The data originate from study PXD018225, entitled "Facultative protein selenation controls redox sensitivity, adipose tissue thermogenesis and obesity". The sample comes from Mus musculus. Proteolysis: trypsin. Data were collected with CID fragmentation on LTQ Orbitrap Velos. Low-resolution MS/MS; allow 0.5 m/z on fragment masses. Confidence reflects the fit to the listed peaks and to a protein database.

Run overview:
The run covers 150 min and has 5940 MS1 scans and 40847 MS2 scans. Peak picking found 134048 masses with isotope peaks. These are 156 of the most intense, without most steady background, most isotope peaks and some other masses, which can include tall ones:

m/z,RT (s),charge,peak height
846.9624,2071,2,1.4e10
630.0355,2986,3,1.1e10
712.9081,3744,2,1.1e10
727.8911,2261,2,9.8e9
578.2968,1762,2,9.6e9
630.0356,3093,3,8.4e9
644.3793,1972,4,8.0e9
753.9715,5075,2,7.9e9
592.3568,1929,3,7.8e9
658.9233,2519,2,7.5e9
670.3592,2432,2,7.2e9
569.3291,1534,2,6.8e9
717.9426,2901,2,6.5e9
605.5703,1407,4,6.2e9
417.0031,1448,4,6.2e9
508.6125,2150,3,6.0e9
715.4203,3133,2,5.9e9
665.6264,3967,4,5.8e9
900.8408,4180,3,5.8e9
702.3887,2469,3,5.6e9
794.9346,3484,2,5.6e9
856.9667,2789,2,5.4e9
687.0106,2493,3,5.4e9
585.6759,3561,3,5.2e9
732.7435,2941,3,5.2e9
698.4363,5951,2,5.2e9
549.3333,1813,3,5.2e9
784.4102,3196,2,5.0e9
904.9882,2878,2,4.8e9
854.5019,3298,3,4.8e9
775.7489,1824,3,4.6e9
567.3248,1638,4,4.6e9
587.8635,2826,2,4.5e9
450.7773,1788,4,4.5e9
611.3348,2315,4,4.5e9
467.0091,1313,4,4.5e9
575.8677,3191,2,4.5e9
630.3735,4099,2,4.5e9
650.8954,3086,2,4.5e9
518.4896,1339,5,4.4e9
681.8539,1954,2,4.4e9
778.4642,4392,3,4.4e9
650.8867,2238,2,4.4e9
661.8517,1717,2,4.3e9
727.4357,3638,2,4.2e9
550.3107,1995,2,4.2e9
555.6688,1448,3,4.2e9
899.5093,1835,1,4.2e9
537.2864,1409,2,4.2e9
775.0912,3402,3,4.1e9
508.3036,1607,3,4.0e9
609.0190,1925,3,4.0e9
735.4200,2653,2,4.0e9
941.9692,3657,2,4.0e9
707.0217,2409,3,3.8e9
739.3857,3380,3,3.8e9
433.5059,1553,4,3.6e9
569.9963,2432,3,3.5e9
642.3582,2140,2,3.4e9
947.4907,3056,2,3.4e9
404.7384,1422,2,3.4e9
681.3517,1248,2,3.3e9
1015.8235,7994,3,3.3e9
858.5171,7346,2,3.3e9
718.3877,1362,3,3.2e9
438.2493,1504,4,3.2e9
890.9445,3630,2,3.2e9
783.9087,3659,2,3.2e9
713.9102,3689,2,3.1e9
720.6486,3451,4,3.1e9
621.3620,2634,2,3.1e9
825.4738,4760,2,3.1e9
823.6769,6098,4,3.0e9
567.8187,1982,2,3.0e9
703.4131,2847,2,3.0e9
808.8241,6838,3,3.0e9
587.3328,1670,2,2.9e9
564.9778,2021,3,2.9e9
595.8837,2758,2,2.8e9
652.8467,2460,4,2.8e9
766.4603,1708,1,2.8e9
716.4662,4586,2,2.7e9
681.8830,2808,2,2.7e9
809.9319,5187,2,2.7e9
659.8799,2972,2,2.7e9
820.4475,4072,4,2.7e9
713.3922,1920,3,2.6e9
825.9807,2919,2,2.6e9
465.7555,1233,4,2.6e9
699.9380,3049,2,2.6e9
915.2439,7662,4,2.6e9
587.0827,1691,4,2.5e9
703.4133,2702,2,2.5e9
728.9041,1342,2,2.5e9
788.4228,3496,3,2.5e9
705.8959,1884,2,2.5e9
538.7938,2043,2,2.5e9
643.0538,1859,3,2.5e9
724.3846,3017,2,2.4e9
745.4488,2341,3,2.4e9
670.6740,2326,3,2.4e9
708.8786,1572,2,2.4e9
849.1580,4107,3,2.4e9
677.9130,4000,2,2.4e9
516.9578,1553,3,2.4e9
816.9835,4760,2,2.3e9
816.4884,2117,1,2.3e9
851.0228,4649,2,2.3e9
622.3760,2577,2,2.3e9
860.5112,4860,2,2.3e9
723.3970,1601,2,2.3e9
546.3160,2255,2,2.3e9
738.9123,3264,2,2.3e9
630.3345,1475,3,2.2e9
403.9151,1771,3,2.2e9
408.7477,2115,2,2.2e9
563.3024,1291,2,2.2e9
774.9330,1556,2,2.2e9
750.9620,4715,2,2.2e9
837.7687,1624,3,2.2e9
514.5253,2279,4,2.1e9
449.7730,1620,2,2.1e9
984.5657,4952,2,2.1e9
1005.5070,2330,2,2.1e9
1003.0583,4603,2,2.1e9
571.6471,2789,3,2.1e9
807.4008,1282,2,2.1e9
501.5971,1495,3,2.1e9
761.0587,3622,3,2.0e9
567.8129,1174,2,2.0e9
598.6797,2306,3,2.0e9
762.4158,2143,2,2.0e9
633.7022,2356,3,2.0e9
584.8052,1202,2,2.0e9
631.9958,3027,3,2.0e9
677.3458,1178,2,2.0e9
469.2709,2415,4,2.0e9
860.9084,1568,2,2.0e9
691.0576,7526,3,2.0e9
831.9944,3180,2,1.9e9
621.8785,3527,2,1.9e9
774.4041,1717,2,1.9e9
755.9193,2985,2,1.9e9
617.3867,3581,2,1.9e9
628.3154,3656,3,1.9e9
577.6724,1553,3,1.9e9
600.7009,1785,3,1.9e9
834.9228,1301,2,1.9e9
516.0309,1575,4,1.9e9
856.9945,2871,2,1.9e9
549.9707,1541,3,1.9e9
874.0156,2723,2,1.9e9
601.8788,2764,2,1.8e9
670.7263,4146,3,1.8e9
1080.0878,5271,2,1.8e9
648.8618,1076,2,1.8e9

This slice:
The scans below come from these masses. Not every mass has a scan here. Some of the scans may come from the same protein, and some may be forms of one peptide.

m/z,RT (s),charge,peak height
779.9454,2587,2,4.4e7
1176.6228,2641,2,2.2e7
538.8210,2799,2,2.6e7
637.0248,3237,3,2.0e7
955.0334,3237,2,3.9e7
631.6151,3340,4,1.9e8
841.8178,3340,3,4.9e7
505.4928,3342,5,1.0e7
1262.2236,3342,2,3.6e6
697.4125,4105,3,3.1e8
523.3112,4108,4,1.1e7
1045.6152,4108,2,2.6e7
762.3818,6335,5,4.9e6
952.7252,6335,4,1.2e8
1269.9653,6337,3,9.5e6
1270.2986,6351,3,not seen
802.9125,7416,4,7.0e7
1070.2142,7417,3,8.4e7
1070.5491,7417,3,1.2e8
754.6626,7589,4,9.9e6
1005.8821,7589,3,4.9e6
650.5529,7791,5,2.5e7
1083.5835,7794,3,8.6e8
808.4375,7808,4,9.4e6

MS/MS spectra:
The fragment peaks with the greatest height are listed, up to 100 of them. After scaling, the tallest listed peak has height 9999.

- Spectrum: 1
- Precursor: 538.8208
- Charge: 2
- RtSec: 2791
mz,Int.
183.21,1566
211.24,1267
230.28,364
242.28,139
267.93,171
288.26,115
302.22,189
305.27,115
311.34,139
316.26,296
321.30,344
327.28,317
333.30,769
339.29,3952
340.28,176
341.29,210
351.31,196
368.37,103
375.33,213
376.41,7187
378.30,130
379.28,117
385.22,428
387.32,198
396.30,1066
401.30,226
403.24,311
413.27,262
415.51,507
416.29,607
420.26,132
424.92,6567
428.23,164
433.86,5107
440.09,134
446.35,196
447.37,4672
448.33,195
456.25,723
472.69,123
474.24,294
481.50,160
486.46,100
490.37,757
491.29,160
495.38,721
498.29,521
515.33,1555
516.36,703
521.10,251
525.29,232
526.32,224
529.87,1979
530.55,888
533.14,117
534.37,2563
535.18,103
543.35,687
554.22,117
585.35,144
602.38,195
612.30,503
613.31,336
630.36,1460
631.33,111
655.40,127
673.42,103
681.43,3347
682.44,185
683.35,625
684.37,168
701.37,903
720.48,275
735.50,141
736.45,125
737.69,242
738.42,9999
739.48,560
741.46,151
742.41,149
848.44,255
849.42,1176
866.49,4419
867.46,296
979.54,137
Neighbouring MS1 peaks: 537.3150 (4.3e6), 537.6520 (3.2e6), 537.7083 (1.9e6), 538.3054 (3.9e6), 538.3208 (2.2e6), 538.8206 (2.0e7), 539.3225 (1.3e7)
Annotation: nothing assigned
Plausible peptides: none found

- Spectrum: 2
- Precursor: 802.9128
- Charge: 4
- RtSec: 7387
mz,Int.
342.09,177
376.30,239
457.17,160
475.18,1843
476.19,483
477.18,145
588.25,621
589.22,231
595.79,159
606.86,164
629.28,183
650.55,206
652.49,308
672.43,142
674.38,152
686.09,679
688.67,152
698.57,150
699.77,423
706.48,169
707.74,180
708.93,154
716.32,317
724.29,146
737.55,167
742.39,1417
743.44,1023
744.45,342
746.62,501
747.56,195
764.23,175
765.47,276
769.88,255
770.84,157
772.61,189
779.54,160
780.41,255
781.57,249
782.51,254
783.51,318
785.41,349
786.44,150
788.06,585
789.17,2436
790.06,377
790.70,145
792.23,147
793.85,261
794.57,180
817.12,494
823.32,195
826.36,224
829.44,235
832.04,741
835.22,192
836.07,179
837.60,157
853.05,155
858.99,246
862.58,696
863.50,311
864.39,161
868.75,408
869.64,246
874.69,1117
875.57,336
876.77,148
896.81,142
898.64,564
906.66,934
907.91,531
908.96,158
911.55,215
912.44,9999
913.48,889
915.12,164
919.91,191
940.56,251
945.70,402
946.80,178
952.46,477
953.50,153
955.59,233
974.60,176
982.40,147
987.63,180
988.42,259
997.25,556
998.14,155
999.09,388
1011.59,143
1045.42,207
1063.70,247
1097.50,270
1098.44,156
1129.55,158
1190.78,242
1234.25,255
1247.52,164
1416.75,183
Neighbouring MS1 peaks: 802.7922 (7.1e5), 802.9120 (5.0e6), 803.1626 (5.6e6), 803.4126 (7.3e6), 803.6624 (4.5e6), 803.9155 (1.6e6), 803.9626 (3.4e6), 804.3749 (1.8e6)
Annotation:
475.18: y4
588.25: y5 +L
716.32: y6 +Q
829.44: y7 +I
817.12: y12(2+)
898.64: y13(2+) +Y
955.59: y14(2+) +N
999.09: y15(2+) +S
1063.70: y16(2+) +E
1234.25: y19(2+) +PIM
742.39: b5
952.46: b7 +PI
789.17: b12(2+)
862.58: b13(2+) +F
1190.78: b17(2+)
912.44: b20(3+) +IQL
476.19: y4 iso1
589.22: y5 iso1
953.50: b7 iso1
Plausible peptides: {"(+229.16)-EVNGLPIMESNYFDPSK(+229.16)IQLPEDD": "99%"}
Source protein: NADH dehydrogenase [ubiquinone] 1 beta subcomplex subunit 11, mitochondrial (Ndufb11, O09111)

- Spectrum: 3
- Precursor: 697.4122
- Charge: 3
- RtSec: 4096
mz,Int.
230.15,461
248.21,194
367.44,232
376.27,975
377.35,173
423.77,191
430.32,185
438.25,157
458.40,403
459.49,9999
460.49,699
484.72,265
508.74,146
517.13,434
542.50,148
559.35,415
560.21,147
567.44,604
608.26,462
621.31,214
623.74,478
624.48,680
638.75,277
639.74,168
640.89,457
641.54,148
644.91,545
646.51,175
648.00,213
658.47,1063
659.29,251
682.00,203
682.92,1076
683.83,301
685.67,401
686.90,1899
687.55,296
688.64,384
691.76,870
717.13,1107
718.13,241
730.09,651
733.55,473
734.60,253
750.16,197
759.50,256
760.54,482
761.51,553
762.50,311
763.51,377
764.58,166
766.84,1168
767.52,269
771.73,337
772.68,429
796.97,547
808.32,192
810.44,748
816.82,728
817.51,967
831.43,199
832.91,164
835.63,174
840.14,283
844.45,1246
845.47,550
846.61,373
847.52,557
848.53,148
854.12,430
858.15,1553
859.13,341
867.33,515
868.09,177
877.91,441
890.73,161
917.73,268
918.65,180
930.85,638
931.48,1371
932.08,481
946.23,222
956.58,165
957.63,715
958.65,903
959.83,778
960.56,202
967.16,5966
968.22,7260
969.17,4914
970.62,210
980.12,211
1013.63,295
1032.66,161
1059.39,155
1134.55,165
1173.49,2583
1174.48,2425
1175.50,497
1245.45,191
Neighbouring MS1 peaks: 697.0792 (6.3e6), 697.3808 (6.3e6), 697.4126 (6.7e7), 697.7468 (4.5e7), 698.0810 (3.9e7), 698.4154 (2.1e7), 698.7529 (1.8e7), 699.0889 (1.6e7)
Annotation:
376.27: y1 +K(+229.16)
733.55: y2 +K(+229.16)
917.73: y4 +AL
567.44: y6(2+) +TD
688.64: y8(2+) +EI
717.13: y9(2+) +G
766.84: y10(2+) +V
458.40: b1 +(+229.16)-C(+125.05)
559.35: b2 +T
658.47: b3 +V
844.45: b5 +GE
957.63: b6 +I
1173.49: b8 +TD
858.15: b11(2+) +ALK(+229.16)
459.49: y8(3+) or y4(2+)
691.76: precursor-H2O(3+)
377.35: y1 iso1
560.21: b2 iso1
659.29: b3 iso1
734.60: y2 iso1
845.47: b5 iso1
918.65: y4 iso1
Plausible peptides: {"(+229.16)-C(+125.05)TVGEITDALK(+229.16)K(+229.16)": "99%"}
Source protein: Methylmalonyl-CoA mutase, mitochondrial (Mmut, P16332)

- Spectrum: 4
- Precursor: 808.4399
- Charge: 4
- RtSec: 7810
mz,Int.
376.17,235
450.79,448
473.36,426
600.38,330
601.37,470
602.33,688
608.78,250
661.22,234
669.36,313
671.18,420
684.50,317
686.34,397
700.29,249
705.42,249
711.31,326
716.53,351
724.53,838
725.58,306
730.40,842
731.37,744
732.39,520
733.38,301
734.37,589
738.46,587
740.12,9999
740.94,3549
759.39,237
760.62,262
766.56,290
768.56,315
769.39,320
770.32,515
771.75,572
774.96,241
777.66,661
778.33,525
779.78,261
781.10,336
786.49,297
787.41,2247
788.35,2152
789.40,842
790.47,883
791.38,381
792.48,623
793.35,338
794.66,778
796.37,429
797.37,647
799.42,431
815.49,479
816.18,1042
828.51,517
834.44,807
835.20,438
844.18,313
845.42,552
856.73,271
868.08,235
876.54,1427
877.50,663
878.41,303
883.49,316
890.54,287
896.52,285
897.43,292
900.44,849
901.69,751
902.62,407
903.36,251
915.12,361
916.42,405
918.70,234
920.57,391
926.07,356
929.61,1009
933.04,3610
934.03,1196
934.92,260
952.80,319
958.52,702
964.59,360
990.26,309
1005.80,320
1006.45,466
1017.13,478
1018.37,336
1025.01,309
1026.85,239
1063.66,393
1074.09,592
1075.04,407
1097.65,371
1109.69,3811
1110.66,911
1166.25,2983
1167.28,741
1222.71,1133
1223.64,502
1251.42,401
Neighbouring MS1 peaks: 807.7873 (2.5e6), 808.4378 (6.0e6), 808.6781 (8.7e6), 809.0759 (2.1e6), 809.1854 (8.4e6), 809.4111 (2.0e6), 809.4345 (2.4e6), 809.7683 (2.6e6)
Annotation:
601.37: y3 +E(-18.01)NK(+229.16)
730.40: y4 +E
787.41: y5 +G
900.44: y6 +L
740.12: y12(2+)
845.42: b6
958.52: b7 +L
876.54: b13(2+)
933.04: b14(2+) +L
1109.69: b18(2+)
1166.25: b19(2+) +L
1222.71: b20(2+) +L
Plausible peptides: {"(+229.16)-AQDTAELFFEDVRLPANALLGEE(-18.01)NK(+229.16)": "45%", "(+229.16)-AQDTAELFFEDVRLPANALLGE(-18.01)ENK(+229.16)": "45%"}
These differ only in where the modification sits.
Source protein: Long-chain specific acyl-CoA dehydrogenase, mitochondrial (Acadl, P51174)

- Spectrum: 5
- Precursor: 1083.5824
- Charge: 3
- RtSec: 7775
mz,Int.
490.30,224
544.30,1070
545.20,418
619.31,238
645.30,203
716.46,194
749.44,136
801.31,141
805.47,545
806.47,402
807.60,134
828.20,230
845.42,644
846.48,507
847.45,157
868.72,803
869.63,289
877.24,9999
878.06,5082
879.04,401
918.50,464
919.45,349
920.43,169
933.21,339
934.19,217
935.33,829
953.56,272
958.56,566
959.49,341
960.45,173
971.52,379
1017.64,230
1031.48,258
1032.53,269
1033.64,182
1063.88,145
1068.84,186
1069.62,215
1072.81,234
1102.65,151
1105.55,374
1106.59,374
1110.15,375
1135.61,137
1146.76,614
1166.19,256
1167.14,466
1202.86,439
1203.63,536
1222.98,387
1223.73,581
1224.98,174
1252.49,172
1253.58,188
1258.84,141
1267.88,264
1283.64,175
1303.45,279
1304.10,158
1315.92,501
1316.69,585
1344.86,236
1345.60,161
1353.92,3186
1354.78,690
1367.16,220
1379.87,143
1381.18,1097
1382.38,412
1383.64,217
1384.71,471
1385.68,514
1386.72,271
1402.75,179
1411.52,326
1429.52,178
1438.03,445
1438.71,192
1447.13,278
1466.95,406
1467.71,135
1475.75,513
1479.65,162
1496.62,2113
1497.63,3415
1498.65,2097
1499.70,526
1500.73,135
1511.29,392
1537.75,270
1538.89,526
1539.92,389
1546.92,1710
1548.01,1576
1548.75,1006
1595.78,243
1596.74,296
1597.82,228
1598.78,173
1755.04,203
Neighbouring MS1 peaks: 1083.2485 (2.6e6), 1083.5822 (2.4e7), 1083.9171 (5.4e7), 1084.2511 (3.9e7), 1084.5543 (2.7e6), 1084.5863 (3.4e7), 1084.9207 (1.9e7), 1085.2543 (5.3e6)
Annotation:
490.30: y2 +NK(+229.16)
619.31: y3 +E
805.47: y5 +GE
918.50: y6 +L
1031.48: y7 +L
1384.71: y11
1497.63: y12 +L
877.24: y14(2+) +VR
1072.81: y17(2+) +FED
1202.86: y19(2+) +LF
544.30: b3 +(+229.16)-AQD
645.30: b4 +T
845.42: b6 +AE
958.56: b7 +L
1105.55: b8 +F
1496.62: b11 +FED
1595.78: b12 +V
933.21: b14(2+) +RL
1166.19: b19(2+)
1315.92: b22(2+) +LGE
545.20: b3 iso1
919.45: y6 iso1
959.49: b7 iso1
1498.65: y12 iso1
1596.74: b12 iso1
Plausible peptides: {"(+229.16)-AQDTAELFFEDVRLPANALLGEENK(+229.16)": "99%"}
Source protein: Long-chain specific acyl-CoA dehydrogenase, mitochondrial (Acadl, P51174)

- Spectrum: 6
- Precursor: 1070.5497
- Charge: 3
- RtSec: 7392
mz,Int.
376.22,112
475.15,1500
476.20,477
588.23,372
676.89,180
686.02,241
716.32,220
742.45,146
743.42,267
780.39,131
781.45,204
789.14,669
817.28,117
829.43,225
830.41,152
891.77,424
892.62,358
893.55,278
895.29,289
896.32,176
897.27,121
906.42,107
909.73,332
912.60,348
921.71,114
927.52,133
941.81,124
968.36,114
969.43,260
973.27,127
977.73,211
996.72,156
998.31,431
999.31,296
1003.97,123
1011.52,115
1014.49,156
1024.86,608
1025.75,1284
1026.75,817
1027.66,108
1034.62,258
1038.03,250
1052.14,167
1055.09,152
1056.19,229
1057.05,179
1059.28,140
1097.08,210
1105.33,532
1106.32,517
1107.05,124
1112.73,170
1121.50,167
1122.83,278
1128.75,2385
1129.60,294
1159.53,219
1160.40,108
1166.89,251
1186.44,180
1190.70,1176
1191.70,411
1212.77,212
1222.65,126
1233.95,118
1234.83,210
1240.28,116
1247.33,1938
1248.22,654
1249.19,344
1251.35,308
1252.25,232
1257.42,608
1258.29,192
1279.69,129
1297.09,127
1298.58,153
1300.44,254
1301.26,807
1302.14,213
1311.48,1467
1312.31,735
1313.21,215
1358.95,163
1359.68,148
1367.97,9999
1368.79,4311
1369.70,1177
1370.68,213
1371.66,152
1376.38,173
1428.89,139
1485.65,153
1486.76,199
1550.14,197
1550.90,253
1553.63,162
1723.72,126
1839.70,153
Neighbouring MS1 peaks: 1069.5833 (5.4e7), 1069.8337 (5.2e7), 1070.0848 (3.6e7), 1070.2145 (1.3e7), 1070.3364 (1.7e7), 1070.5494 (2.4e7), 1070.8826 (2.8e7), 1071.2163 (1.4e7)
Annotation:
475.15: y4
588.23: y5 +L
716.32: y6 +Q
829.43: y7 +I
686.02: y10(2+) +PSK(+229.16)
743.42: y11(2+) +D
1128.75: y17(2+)
1212.77: b9
789.14: b12(2+) +SNY
1190.70: b17(2+)
1247.33: b18(2+) +I
1311.48: b19(2+) +Q
1367.97: b20(2+) +L
476.20: y4 iso1
830.41: y7 iso1
Plausible peptides: {"(+229.16)-EVNGLPIMESNYFDPSK(+229.16)IQLPEDD as its M+1 isotope": "99%"}
Source protein: NADH dehydrogenase [ubiquinone] 1 beta subcomplex subunit 11, mitochondrial (Ndufb11, O09111)

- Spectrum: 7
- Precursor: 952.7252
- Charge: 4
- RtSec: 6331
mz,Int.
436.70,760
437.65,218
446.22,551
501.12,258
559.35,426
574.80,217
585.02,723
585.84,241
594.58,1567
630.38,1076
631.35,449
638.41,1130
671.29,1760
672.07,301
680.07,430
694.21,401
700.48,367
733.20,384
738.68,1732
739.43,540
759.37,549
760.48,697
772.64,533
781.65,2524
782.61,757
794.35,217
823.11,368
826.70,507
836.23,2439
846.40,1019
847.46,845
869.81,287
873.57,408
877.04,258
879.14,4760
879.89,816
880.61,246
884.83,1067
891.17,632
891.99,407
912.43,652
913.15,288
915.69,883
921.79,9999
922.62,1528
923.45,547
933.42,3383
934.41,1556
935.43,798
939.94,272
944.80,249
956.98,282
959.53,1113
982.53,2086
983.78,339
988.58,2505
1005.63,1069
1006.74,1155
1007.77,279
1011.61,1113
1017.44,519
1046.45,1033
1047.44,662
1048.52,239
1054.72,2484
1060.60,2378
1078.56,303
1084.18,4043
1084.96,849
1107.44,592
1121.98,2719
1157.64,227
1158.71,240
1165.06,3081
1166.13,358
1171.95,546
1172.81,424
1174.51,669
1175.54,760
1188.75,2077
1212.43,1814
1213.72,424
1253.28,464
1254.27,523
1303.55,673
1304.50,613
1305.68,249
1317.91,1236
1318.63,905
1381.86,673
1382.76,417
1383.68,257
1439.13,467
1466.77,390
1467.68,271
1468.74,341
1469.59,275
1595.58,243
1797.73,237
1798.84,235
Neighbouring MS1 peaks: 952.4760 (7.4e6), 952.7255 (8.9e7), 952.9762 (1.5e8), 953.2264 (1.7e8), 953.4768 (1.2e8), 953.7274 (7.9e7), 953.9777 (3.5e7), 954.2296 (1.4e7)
Annotation:
446.22: y4
559.35: y5 +L
630.38: y6 +A
759.37: y7 +E
846.40: y8 +S
933.42: y9 +S
1046.45: y10 +L
1174.51: y11 +Q
1303.55: y12 +E
1466.77: y13 +Y
1797.73: y16 +SDE
1468.74: y25(2+)
738.68: b15(3+)
781.65: b16(3+) +E
1253.28: b17(2+) +Y
1317.91: b18(2+) +E
879.14: b18(3+)
1381.86: b19(2+) +Q
921.79: b19(3+)
959.53: b20(3+) +L
988.58: b21(3+) +S
1060.60: b23(3+) +SE
1084.18: b24(3+) +A
1121.98: b25(3+) +L
1005.63: y18-H2O(2+)
631.35: y6 iso1
934.41: y9 iso1
1047.44: y10 iso1
1304.50: y12 iso1
1467.68: y13 iso1
1798.84: y16 iso1
Plausible peptides: {"(+229.16)-AK(+229.16)VDEFPLC(+125.05)GHMVSDEYEQLSSEALEAAR": "99%"}
Source protein: Large ribosomal subunit protein uL16 (Rpl10, Q6ZWV3) (or a close relative)

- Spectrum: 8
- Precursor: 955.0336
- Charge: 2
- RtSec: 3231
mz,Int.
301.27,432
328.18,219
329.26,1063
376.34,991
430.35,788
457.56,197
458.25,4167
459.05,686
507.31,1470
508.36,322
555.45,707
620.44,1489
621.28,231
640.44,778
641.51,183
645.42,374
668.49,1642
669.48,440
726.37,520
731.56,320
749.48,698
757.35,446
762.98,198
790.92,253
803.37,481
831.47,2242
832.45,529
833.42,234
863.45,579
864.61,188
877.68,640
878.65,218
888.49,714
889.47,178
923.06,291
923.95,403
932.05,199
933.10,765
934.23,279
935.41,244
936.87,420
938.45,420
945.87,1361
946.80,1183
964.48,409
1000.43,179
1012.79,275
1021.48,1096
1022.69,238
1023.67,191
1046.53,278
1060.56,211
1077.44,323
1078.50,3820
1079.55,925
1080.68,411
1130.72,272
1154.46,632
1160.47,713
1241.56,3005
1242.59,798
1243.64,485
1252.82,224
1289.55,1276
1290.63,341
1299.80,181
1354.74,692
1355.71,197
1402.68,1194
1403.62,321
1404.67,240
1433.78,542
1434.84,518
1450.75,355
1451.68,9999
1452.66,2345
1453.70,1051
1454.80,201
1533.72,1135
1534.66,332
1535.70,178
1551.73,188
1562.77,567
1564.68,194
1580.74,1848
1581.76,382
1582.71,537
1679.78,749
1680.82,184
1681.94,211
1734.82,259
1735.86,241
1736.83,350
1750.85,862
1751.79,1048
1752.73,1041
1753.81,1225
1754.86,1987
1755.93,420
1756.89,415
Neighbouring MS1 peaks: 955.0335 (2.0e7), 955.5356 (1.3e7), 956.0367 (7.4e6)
Annotation:
376.34: y1 +K(+229.16)
507.31: y2 +M
620.44: y3 +I
749.48: y4 +E
863.45: y5 +N
964.48: y6 +T
1021.48: y7 +G
1078.50: y8 +G
1241.56: y9 +Y
1354.74: y10 +I
1451.68: y11 +P
726.37: y11(2+)
1580.74: y12 +Q(+0.98)
790.92: y12(2+)
329.26: b1 +(+229.16)-V
458.25: b2 +Q(+0.98)
668.49: b4 +PI
831.47: b5 +Y
888.49: b6 +G
1046.53: b8 +GT
1160.47: b9 +N
1289.55: b10 +E
1402.68: b11 +I
1533.72: b12 +M
1060.56: y8-H2O
1433.78: y11-H2O
1562.77: y12-H2O
301.27: a1
430.35: a2
640.44: a4
803.37: a5
945.87: precursor-H2O(2+)
508.36: y2 iso1
669.48: b4 iso1
832.45: b5 iso1
864.61: y5 iso1
889.47: b6 iso1
1079.55: y8 iso1
1242.59: y9 iso1
1290.63: b10 iso1
1355.71: y10 iso1
1403.62: b11 iso1
1434.84: y11-H2O iso1
1452.66: y11 iso1
1534.66: b12 iso1
1581.76: y12 iso1
Plausible peptides: {"(+229.16)-VQ(+0.98)PIYGGTNEIMK(+229.16)": "99%"}
Source protein: Long-chain specific acyl-CoA dehydrogenase, mitochondrial (Acadl, P51174)

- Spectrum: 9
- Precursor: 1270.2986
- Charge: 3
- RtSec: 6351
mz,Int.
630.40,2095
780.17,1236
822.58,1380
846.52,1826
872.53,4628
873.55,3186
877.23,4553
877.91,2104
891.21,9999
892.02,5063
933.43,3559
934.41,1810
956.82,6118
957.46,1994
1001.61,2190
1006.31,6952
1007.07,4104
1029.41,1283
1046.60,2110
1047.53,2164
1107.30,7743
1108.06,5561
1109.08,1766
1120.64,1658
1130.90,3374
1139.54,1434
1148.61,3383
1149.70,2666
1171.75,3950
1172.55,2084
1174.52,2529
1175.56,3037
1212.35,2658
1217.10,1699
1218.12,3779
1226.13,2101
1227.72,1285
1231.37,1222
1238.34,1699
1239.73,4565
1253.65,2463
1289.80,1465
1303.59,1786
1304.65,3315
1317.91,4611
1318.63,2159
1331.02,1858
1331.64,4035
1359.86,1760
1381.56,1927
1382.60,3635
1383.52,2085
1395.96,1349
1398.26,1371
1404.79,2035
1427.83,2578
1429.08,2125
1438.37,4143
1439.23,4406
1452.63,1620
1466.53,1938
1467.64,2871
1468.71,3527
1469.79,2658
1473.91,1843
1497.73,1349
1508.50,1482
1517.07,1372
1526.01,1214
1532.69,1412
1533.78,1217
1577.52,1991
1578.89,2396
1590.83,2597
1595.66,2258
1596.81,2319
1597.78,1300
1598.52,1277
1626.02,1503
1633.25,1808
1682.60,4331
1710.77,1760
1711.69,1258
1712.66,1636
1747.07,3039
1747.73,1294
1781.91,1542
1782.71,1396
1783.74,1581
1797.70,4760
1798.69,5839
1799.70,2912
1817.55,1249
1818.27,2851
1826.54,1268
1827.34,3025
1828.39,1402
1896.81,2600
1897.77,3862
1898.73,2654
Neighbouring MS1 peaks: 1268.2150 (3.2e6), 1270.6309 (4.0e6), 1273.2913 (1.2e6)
Annotation:
846.52: y8
933.43: y9 +S
1046.60: y10 +L
1174.52: y11 +Q
1303.59: y12 +E
1466.53: y13 +Y
1595.66: y14 +E
1710.77: y15 +D
1797.70: y16 +S
1896.81: y17 +V
1468.71: y25(2+)
1526.01: y26(2+) +D
872.53: b4
1001.61: b5 +E
1148.61: b6 +F
822.58: b10(2+)
891.21: b11(2+) +H
956.82: b12(2+) +M
1006.31: b13(2+) +V
1107.30: b15(2+) +SD
1171.75: b16(2+) +E
1317.91: b18(2+) +YE
1381.56: b19(2+) +Q
1438.37: b20(2+) +L
1781.91: b27(2+)
1817.55: b28(2+) +A
1227.72: b7-H2O
630.40: y6 or a2
873.55: b4 iso1
934.41: y9 iso1
1149.70: b6 iso1
1596.81: y14 iso1
1711.69: y15 iso1
1798.69: y16 iso1
Plausible peptides: {"(+229.16)-AK(+229.16)VDEFPLC(+125.05)GHMVSDEYEQLSSEALEAAR as its M+1 isotope": "80%", "(+229.16)-AK(+229.16)VDEFPLC(+125.05)GHMVSDEYEQ(+0.98)LSSEALEAAR": "5%", "something else": "15%"}
The 1 Da shift has two readings: isotope or deamidation.
Source protein: Large ribosomal subunit protein uL16 (Rpl10, Q6ZWV3) (or a close relative)

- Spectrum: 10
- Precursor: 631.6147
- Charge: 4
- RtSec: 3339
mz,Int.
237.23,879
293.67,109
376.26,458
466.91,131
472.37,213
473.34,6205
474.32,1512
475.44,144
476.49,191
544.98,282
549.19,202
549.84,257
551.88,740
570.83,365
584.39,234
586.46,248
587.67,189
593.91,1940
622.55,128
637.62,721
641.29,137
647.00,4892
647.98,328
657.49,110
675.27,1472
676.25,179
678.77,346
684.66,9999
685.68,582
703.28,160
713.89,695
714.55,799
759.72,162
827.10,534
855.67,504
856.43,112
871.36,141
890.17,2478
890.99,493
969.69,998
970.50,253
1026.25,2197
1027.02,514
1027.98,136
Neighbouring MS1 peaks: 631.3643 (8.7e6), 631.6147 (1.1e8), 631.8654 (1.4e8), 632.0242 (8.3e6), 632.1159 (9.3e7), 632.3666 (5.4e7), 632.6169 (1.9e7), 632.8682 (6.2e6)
Annotation:
376.26: y1 +K(+229.16)
473.34: y2 +P
237.23: y2(2+)
586.46: y3 +L
584.39: b4
544.98: b8(2+)
713.89: b11(2+) +PQL
827.10: b13(2+) +PE
855.67: b14(2+) +G
969.69: b15(2+) +C(+125.05)
647.00: b15(3+)
1026.25: b16(2+) +L
684.66: b16(3+)
474.32: y2 iso1
Plausible peptides: {"(+229.16)-AGLLPNHRPQLPEGC(+125.05)LPK(+229.16)": "99%"}
Source protein: Large ribosomal subunit protein mL66 (Mrps18a, Q99N85)

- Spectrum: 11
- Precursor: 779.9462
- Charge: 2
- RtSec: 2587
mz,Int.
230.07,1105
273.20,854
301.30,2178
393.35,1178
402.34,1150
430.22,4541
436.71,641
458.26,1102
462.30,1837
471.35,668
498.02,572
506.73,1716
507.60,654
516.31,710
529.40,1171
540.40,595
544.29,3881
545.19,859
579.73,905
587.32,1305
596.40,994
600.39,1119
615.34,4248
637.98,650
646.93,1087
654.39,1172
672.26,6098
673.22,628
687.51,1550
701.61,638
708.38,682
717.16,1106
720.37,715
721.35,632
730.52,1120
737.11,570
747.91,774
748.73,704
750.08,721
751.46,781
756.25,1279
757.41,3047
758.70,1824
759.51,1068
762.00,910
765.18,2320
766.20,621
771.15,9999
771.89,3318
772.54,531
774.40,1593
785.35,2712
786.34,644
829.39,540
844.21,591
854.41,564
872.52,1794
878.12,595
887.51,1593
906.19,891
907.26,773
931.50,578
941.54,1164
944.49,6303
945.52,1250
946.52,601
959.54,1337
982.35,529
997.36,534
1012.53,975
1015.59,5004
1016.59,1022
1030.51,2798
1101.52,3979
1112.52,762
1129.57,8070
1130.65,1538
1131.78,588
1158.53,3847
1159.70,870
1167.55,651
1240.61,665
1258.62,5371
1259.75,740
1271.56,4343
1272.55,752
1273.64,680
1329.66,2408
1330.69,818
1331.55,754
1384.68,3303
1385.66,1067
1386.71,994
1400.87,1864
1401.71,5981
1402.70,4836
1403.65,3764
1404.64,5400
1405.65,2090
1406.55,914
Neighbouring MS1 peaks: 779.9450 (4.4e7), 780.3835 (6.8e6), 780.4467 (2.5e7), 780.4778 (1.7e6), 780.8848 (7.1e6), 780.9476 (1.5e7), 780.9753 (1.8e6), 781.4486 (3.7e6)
Annotation:
458.26: y4
529.40: y5 +A
600.39: y6 +A
687.51: y7 +S
774.40: y8 +S
887.51: y9 +L
944.49: y10 +G
1015.59: y11 +A
1129.57: y12 +N
1258.62: y13 +E
301.30: b1 +(+229.16)-A
430.22: b2 +E
544.29: b3 +N
615.34: b4 +A
672.26: b5 +G
785.35: b6 +L
872.52: b7 +S
959.54: b8 +S
1030.51: b9 +A
1101.52: b10 +A
1158.53: b11 +G
1271.56: b12 +L
1384.68: b13 +L
1112.52: y12-NH3
1240.61: y13-H2O
654.39: b5-H2O
854.41: b7-H2O
1012.53: b9-H2O
273.20: a1
402.34: a2
516.31: a3
587.32: a4
931.50: a8
757.41: a6 or y8-NH3
771.15: precursor-H2O(2+)
771.89: precursor-NH3(2+)
545.19: b3 iso1
673.22: b5 iso1
786.34: b6 iso1
945.52: y10 iso1
1016.59: y11 iso1
1130.65: y12 iso1
1159.70: b11 iso1
1259.75: y13 iso1
1272.55: b12 iso1
1385.66: b13 iso1
Plausible peptides: {"(+229.16)-AENAGLSSAAGLLR": "99%"}
Source protein: Transcription factor JunB (Junb, P09450)

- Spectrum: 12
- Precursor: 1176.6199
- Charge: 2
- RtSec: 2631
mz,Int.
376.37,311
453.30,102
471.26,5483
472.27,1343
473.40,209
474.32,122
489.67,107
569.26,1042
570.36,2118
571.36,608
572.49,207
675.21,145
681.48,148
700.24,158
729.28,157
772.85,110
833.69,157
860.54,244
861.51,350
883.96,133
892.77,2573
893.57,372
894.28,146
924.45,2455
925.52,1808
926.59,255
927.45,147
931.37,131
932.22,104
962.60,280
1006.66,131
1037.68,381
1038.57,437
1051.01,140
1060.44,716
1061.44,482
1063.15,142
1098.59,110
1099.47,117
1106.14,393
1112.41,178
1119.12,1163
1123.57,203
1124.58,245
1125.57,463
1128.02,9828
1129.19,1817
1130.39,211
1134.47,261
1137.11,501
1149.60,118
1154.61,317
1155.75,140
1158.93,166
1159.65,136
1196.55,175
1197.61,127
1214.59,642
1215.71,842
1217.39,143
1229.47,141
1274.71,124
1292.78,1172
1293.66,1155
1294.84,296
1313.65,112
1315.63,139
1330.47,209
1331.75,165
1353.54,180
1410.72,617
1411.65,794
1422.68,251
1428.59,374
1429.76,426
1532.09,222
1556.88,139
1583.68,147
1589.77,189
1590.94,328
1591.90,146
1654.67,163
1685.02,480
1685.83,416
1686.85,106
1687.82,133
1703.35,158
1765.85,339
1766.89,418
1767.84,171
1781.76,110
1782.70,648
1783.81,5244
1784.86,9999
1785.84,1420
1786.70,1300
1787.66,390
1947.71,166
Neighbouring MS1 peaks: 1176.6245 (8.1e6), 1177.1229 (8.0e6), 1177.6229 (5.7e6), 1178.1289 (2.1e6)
Annotation:
376.37: y1 +K(+229.16)
570.36: y3 +PP
924.45: y6 +PQE
1037.68: y7 +L
1124.58: y8 +S
1292.78: y10 +PA
1783.81: y15
892.77: y15(2+)
569.26: b3 +(+229.16)-S(+79.97)AT
860.54: b6 +PPP
1060.44: b8 +AE
1428.59: b12
1782.70: b15 +PQE
1766.89: y15-NH3
471.26: b3-H3PO4
962.60: b8-H3PO4
1330.47: b12-H3PO4
1410.72: b12-H2O
1411.65: b12-NH3
1685.02: b15-H3PO4
1128.02: precursor-H3PO4(2+)
472.27: b3-H3PO4 iso1
571.36: y3 iso1
925.52: y6 iso1
1061.44: b8 iso1
1293.66: y10 iso1
1685.83: b15-H3PO4 iso1
1767.84: y15-NH3 iso1
Plausible peptides: {"(+229.16)-S(+79.97)ATPPPAEPASLPQEPPK(+229.16)": "50%", "(+229.16)-SAT(+79.97)PPPAEPASLPQEPPK(+229.16)": "45%"}
These differ only in where the modification sits.
Source protein: Ras GTPase-activating protein-binding protein 2 (G3bp2, P97379)

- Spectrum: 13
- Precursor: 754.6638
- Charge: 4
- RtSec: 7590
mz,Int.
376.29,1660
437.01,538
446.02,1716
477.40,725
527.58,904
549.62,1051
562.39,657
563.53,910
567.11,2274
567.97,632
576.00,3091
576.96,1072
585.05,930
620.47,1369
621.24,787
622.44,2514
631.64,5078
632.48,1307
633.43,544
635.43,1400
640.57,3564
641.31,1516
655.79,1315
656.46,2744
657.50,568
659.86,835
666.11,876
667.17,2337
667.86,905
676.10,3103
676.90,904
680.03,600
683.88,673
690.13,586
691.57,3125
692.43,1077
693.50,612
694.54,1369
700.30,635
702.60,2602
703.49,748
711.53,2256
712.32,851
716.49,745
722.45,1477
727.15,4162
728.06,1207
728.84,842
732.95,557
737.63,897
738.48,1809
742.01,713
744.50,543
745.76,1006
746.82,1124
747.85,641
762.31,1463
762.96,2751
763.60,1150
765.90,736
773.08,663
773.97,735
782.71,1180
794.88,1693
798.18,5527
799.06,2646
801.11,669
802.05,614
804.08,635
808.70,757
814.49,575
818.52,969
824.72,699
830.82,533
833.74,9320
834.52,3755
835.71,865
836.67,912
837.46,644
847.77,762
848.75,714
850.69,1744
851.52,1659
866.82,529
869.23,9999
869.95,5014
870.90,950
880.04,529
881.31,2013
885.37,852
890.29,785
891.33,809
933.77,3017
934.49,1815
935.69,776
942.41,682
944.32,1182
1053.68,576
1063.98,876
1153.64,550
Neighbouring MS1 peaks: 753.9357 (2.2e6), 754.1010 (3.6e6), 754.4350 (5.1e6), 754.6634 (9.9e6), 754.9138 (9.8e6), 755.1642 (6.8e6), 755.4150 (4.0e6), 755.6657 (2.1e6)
Annotation:
376.29: y1 +K(+229.16)
477.40: y2 +T
635.43: y4 +GT
722.45: y5 +S
1053.68: y8 +YPA
576.00: y9(2+) +P
640.57: y10(2+) +E
676.10: y11(2+) +A
711.53: y12(2+) +A
691.57: b15(2+)
727.15: b16(2+) +A
798.18: b18(2+) +AA
833.74: b19(2+) +A
869.23: b20(2+) +A
933.77: b21(2+) +E
Plausible peptides: {"(+229.16)-EAAAAAAAAVAAAAAAAAAAEPYPASGTTK(+229.16)": "90%"}
Source protein: RNA demethylase ALKBH5 (Alkbh5, Q3TSG4)

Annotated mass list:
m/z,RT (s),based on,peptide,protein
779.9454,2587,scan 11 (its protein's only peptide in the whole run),(+229.16)-AENAGLSSAAGLLR,Junb (rests on one peptide)
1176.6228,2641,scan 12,(+229.16)-S(+79.97)ATPPPAEPASLPQEPPK(+229.16) (site uncertain),G3bp2
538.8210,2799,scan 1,unassigned,-
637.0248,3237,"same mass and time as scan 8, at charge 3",(+229.16)-VQ(+0.98)PIYGGTNEIMK(+229.16),Acadl
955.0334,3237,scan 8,(+229.16)-VQ(+0.98)PIYGGTNEIMK(+229.16),Acadl
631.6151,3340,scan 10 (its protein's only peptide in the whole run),(+229.16)-AGLLPNHRPQLPEGC(+125.05)LPK(+229.16),Mrps18a (rests on one peptide)
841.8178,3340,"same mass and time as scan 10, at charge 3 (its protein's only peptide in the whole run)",(+229.16)-AGLLPNHRPQLPEGC(+125.05)LPK(+229.16),Mrps18a (rests on one peptide)
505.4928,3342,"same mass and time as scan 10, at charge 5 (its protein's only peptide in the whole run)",(+229.16)-AGLLPNHRPQLPEGC(+125.05)LPK(+229.16),Mrps18a (rests on one peptide)
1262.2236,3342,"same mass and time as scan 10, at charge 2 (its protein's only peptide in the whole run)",(+229.16)-AGLLPNHRPQLPEGC(+125.05)LPK(+229.16),Mrps18a (rests on one peptide)
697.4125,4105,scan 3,(+229.16)-C(+125.05)TVGEITDALK(+229.16)K(+229.16),Mmut
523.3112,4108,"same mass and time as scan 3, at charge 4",(+229.16)-C(+125.05)TVGEITDALK(+229.16)K(+229.16),Mmut
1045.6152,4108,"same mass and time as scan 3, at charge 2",(+229.16)-C(+125.05)TVGEITDALK(+229.16)K(+229.16),Mmut
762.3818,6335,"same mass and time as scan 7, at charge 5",(+229.16)-AK(+229.16)VDEFPLC(+125.05)GHMVSDEYEQLSSEALEAAR,Rpl10 (or a close relative)
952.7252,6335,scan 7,(+229.16)-AK(+229.16)VDEFPLC(+125.05)GHMVSDEYEQLSSEALEAAR,Rpl10 (or a close relative)
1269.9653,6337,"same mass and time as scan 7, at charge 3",(+229.16)-AK(+229.16)VDEFPLC(+125.05)GHMVSDEYEQLSSEALEAAR,Rpl10 (or a close relative)
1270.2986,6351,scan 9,(+229.16)-AK(+229.16)VDEFPLC(+125.05)GHMVSDEYEQLSSEALEAAR as its M+1 isotope (uncertain),Rpl10 (or a close relative)
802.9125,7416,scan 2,(+229.16)-EVNGLPIMESNYFDPSK(+229.16)IQLPEDD,Ndufb11
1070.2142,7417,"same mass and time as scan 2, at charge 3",(+229.16)-EVNGLPIMESNYFDPSK(+229.16)IQLPEDD,Ndufb11
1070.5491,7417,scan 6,(+229.16)-EVNGLPIMESNYFDPSK(+229.16)IQLPEDD as its M+1 isotope,Ndufb11
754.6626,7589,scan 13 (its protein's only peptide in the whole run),(+229.16)-EAAAAAAAAVAAAAAAAAAAEPYPASGTTK(+229.16),Alkbh5 (rests on one peptide)
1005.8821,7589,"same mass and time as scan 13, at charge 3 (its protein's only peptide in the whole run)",(+229.16)-EAAAAAAAAVAAAAAAAAAAEPYPASGTTK(+229.16),Alkbh5 (rests on one peptide)
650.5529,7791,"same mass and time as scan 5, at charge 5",(+229.16)-AQDTAELFFEDVRLPANALLGEENK(+229.16),Acadl
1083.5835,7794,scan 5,(+229.16)-AQDTAELFFEDVRLPANALLGEENK(+229.16),Acadl
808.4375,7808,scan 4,(+229.16)-AQDTAELFFEDVRLPANALLGEE(-18.01)NK(+229.16) (site uncertain),Acadl

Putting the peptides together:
- Scans 4, 5 and 8: 2 peptides of Long-chain specific acyl-CoA dehydrogenase, mitochondrial (Acadl, P51174). These scans cover residues 255-279 and 407-419 of its 430 residues.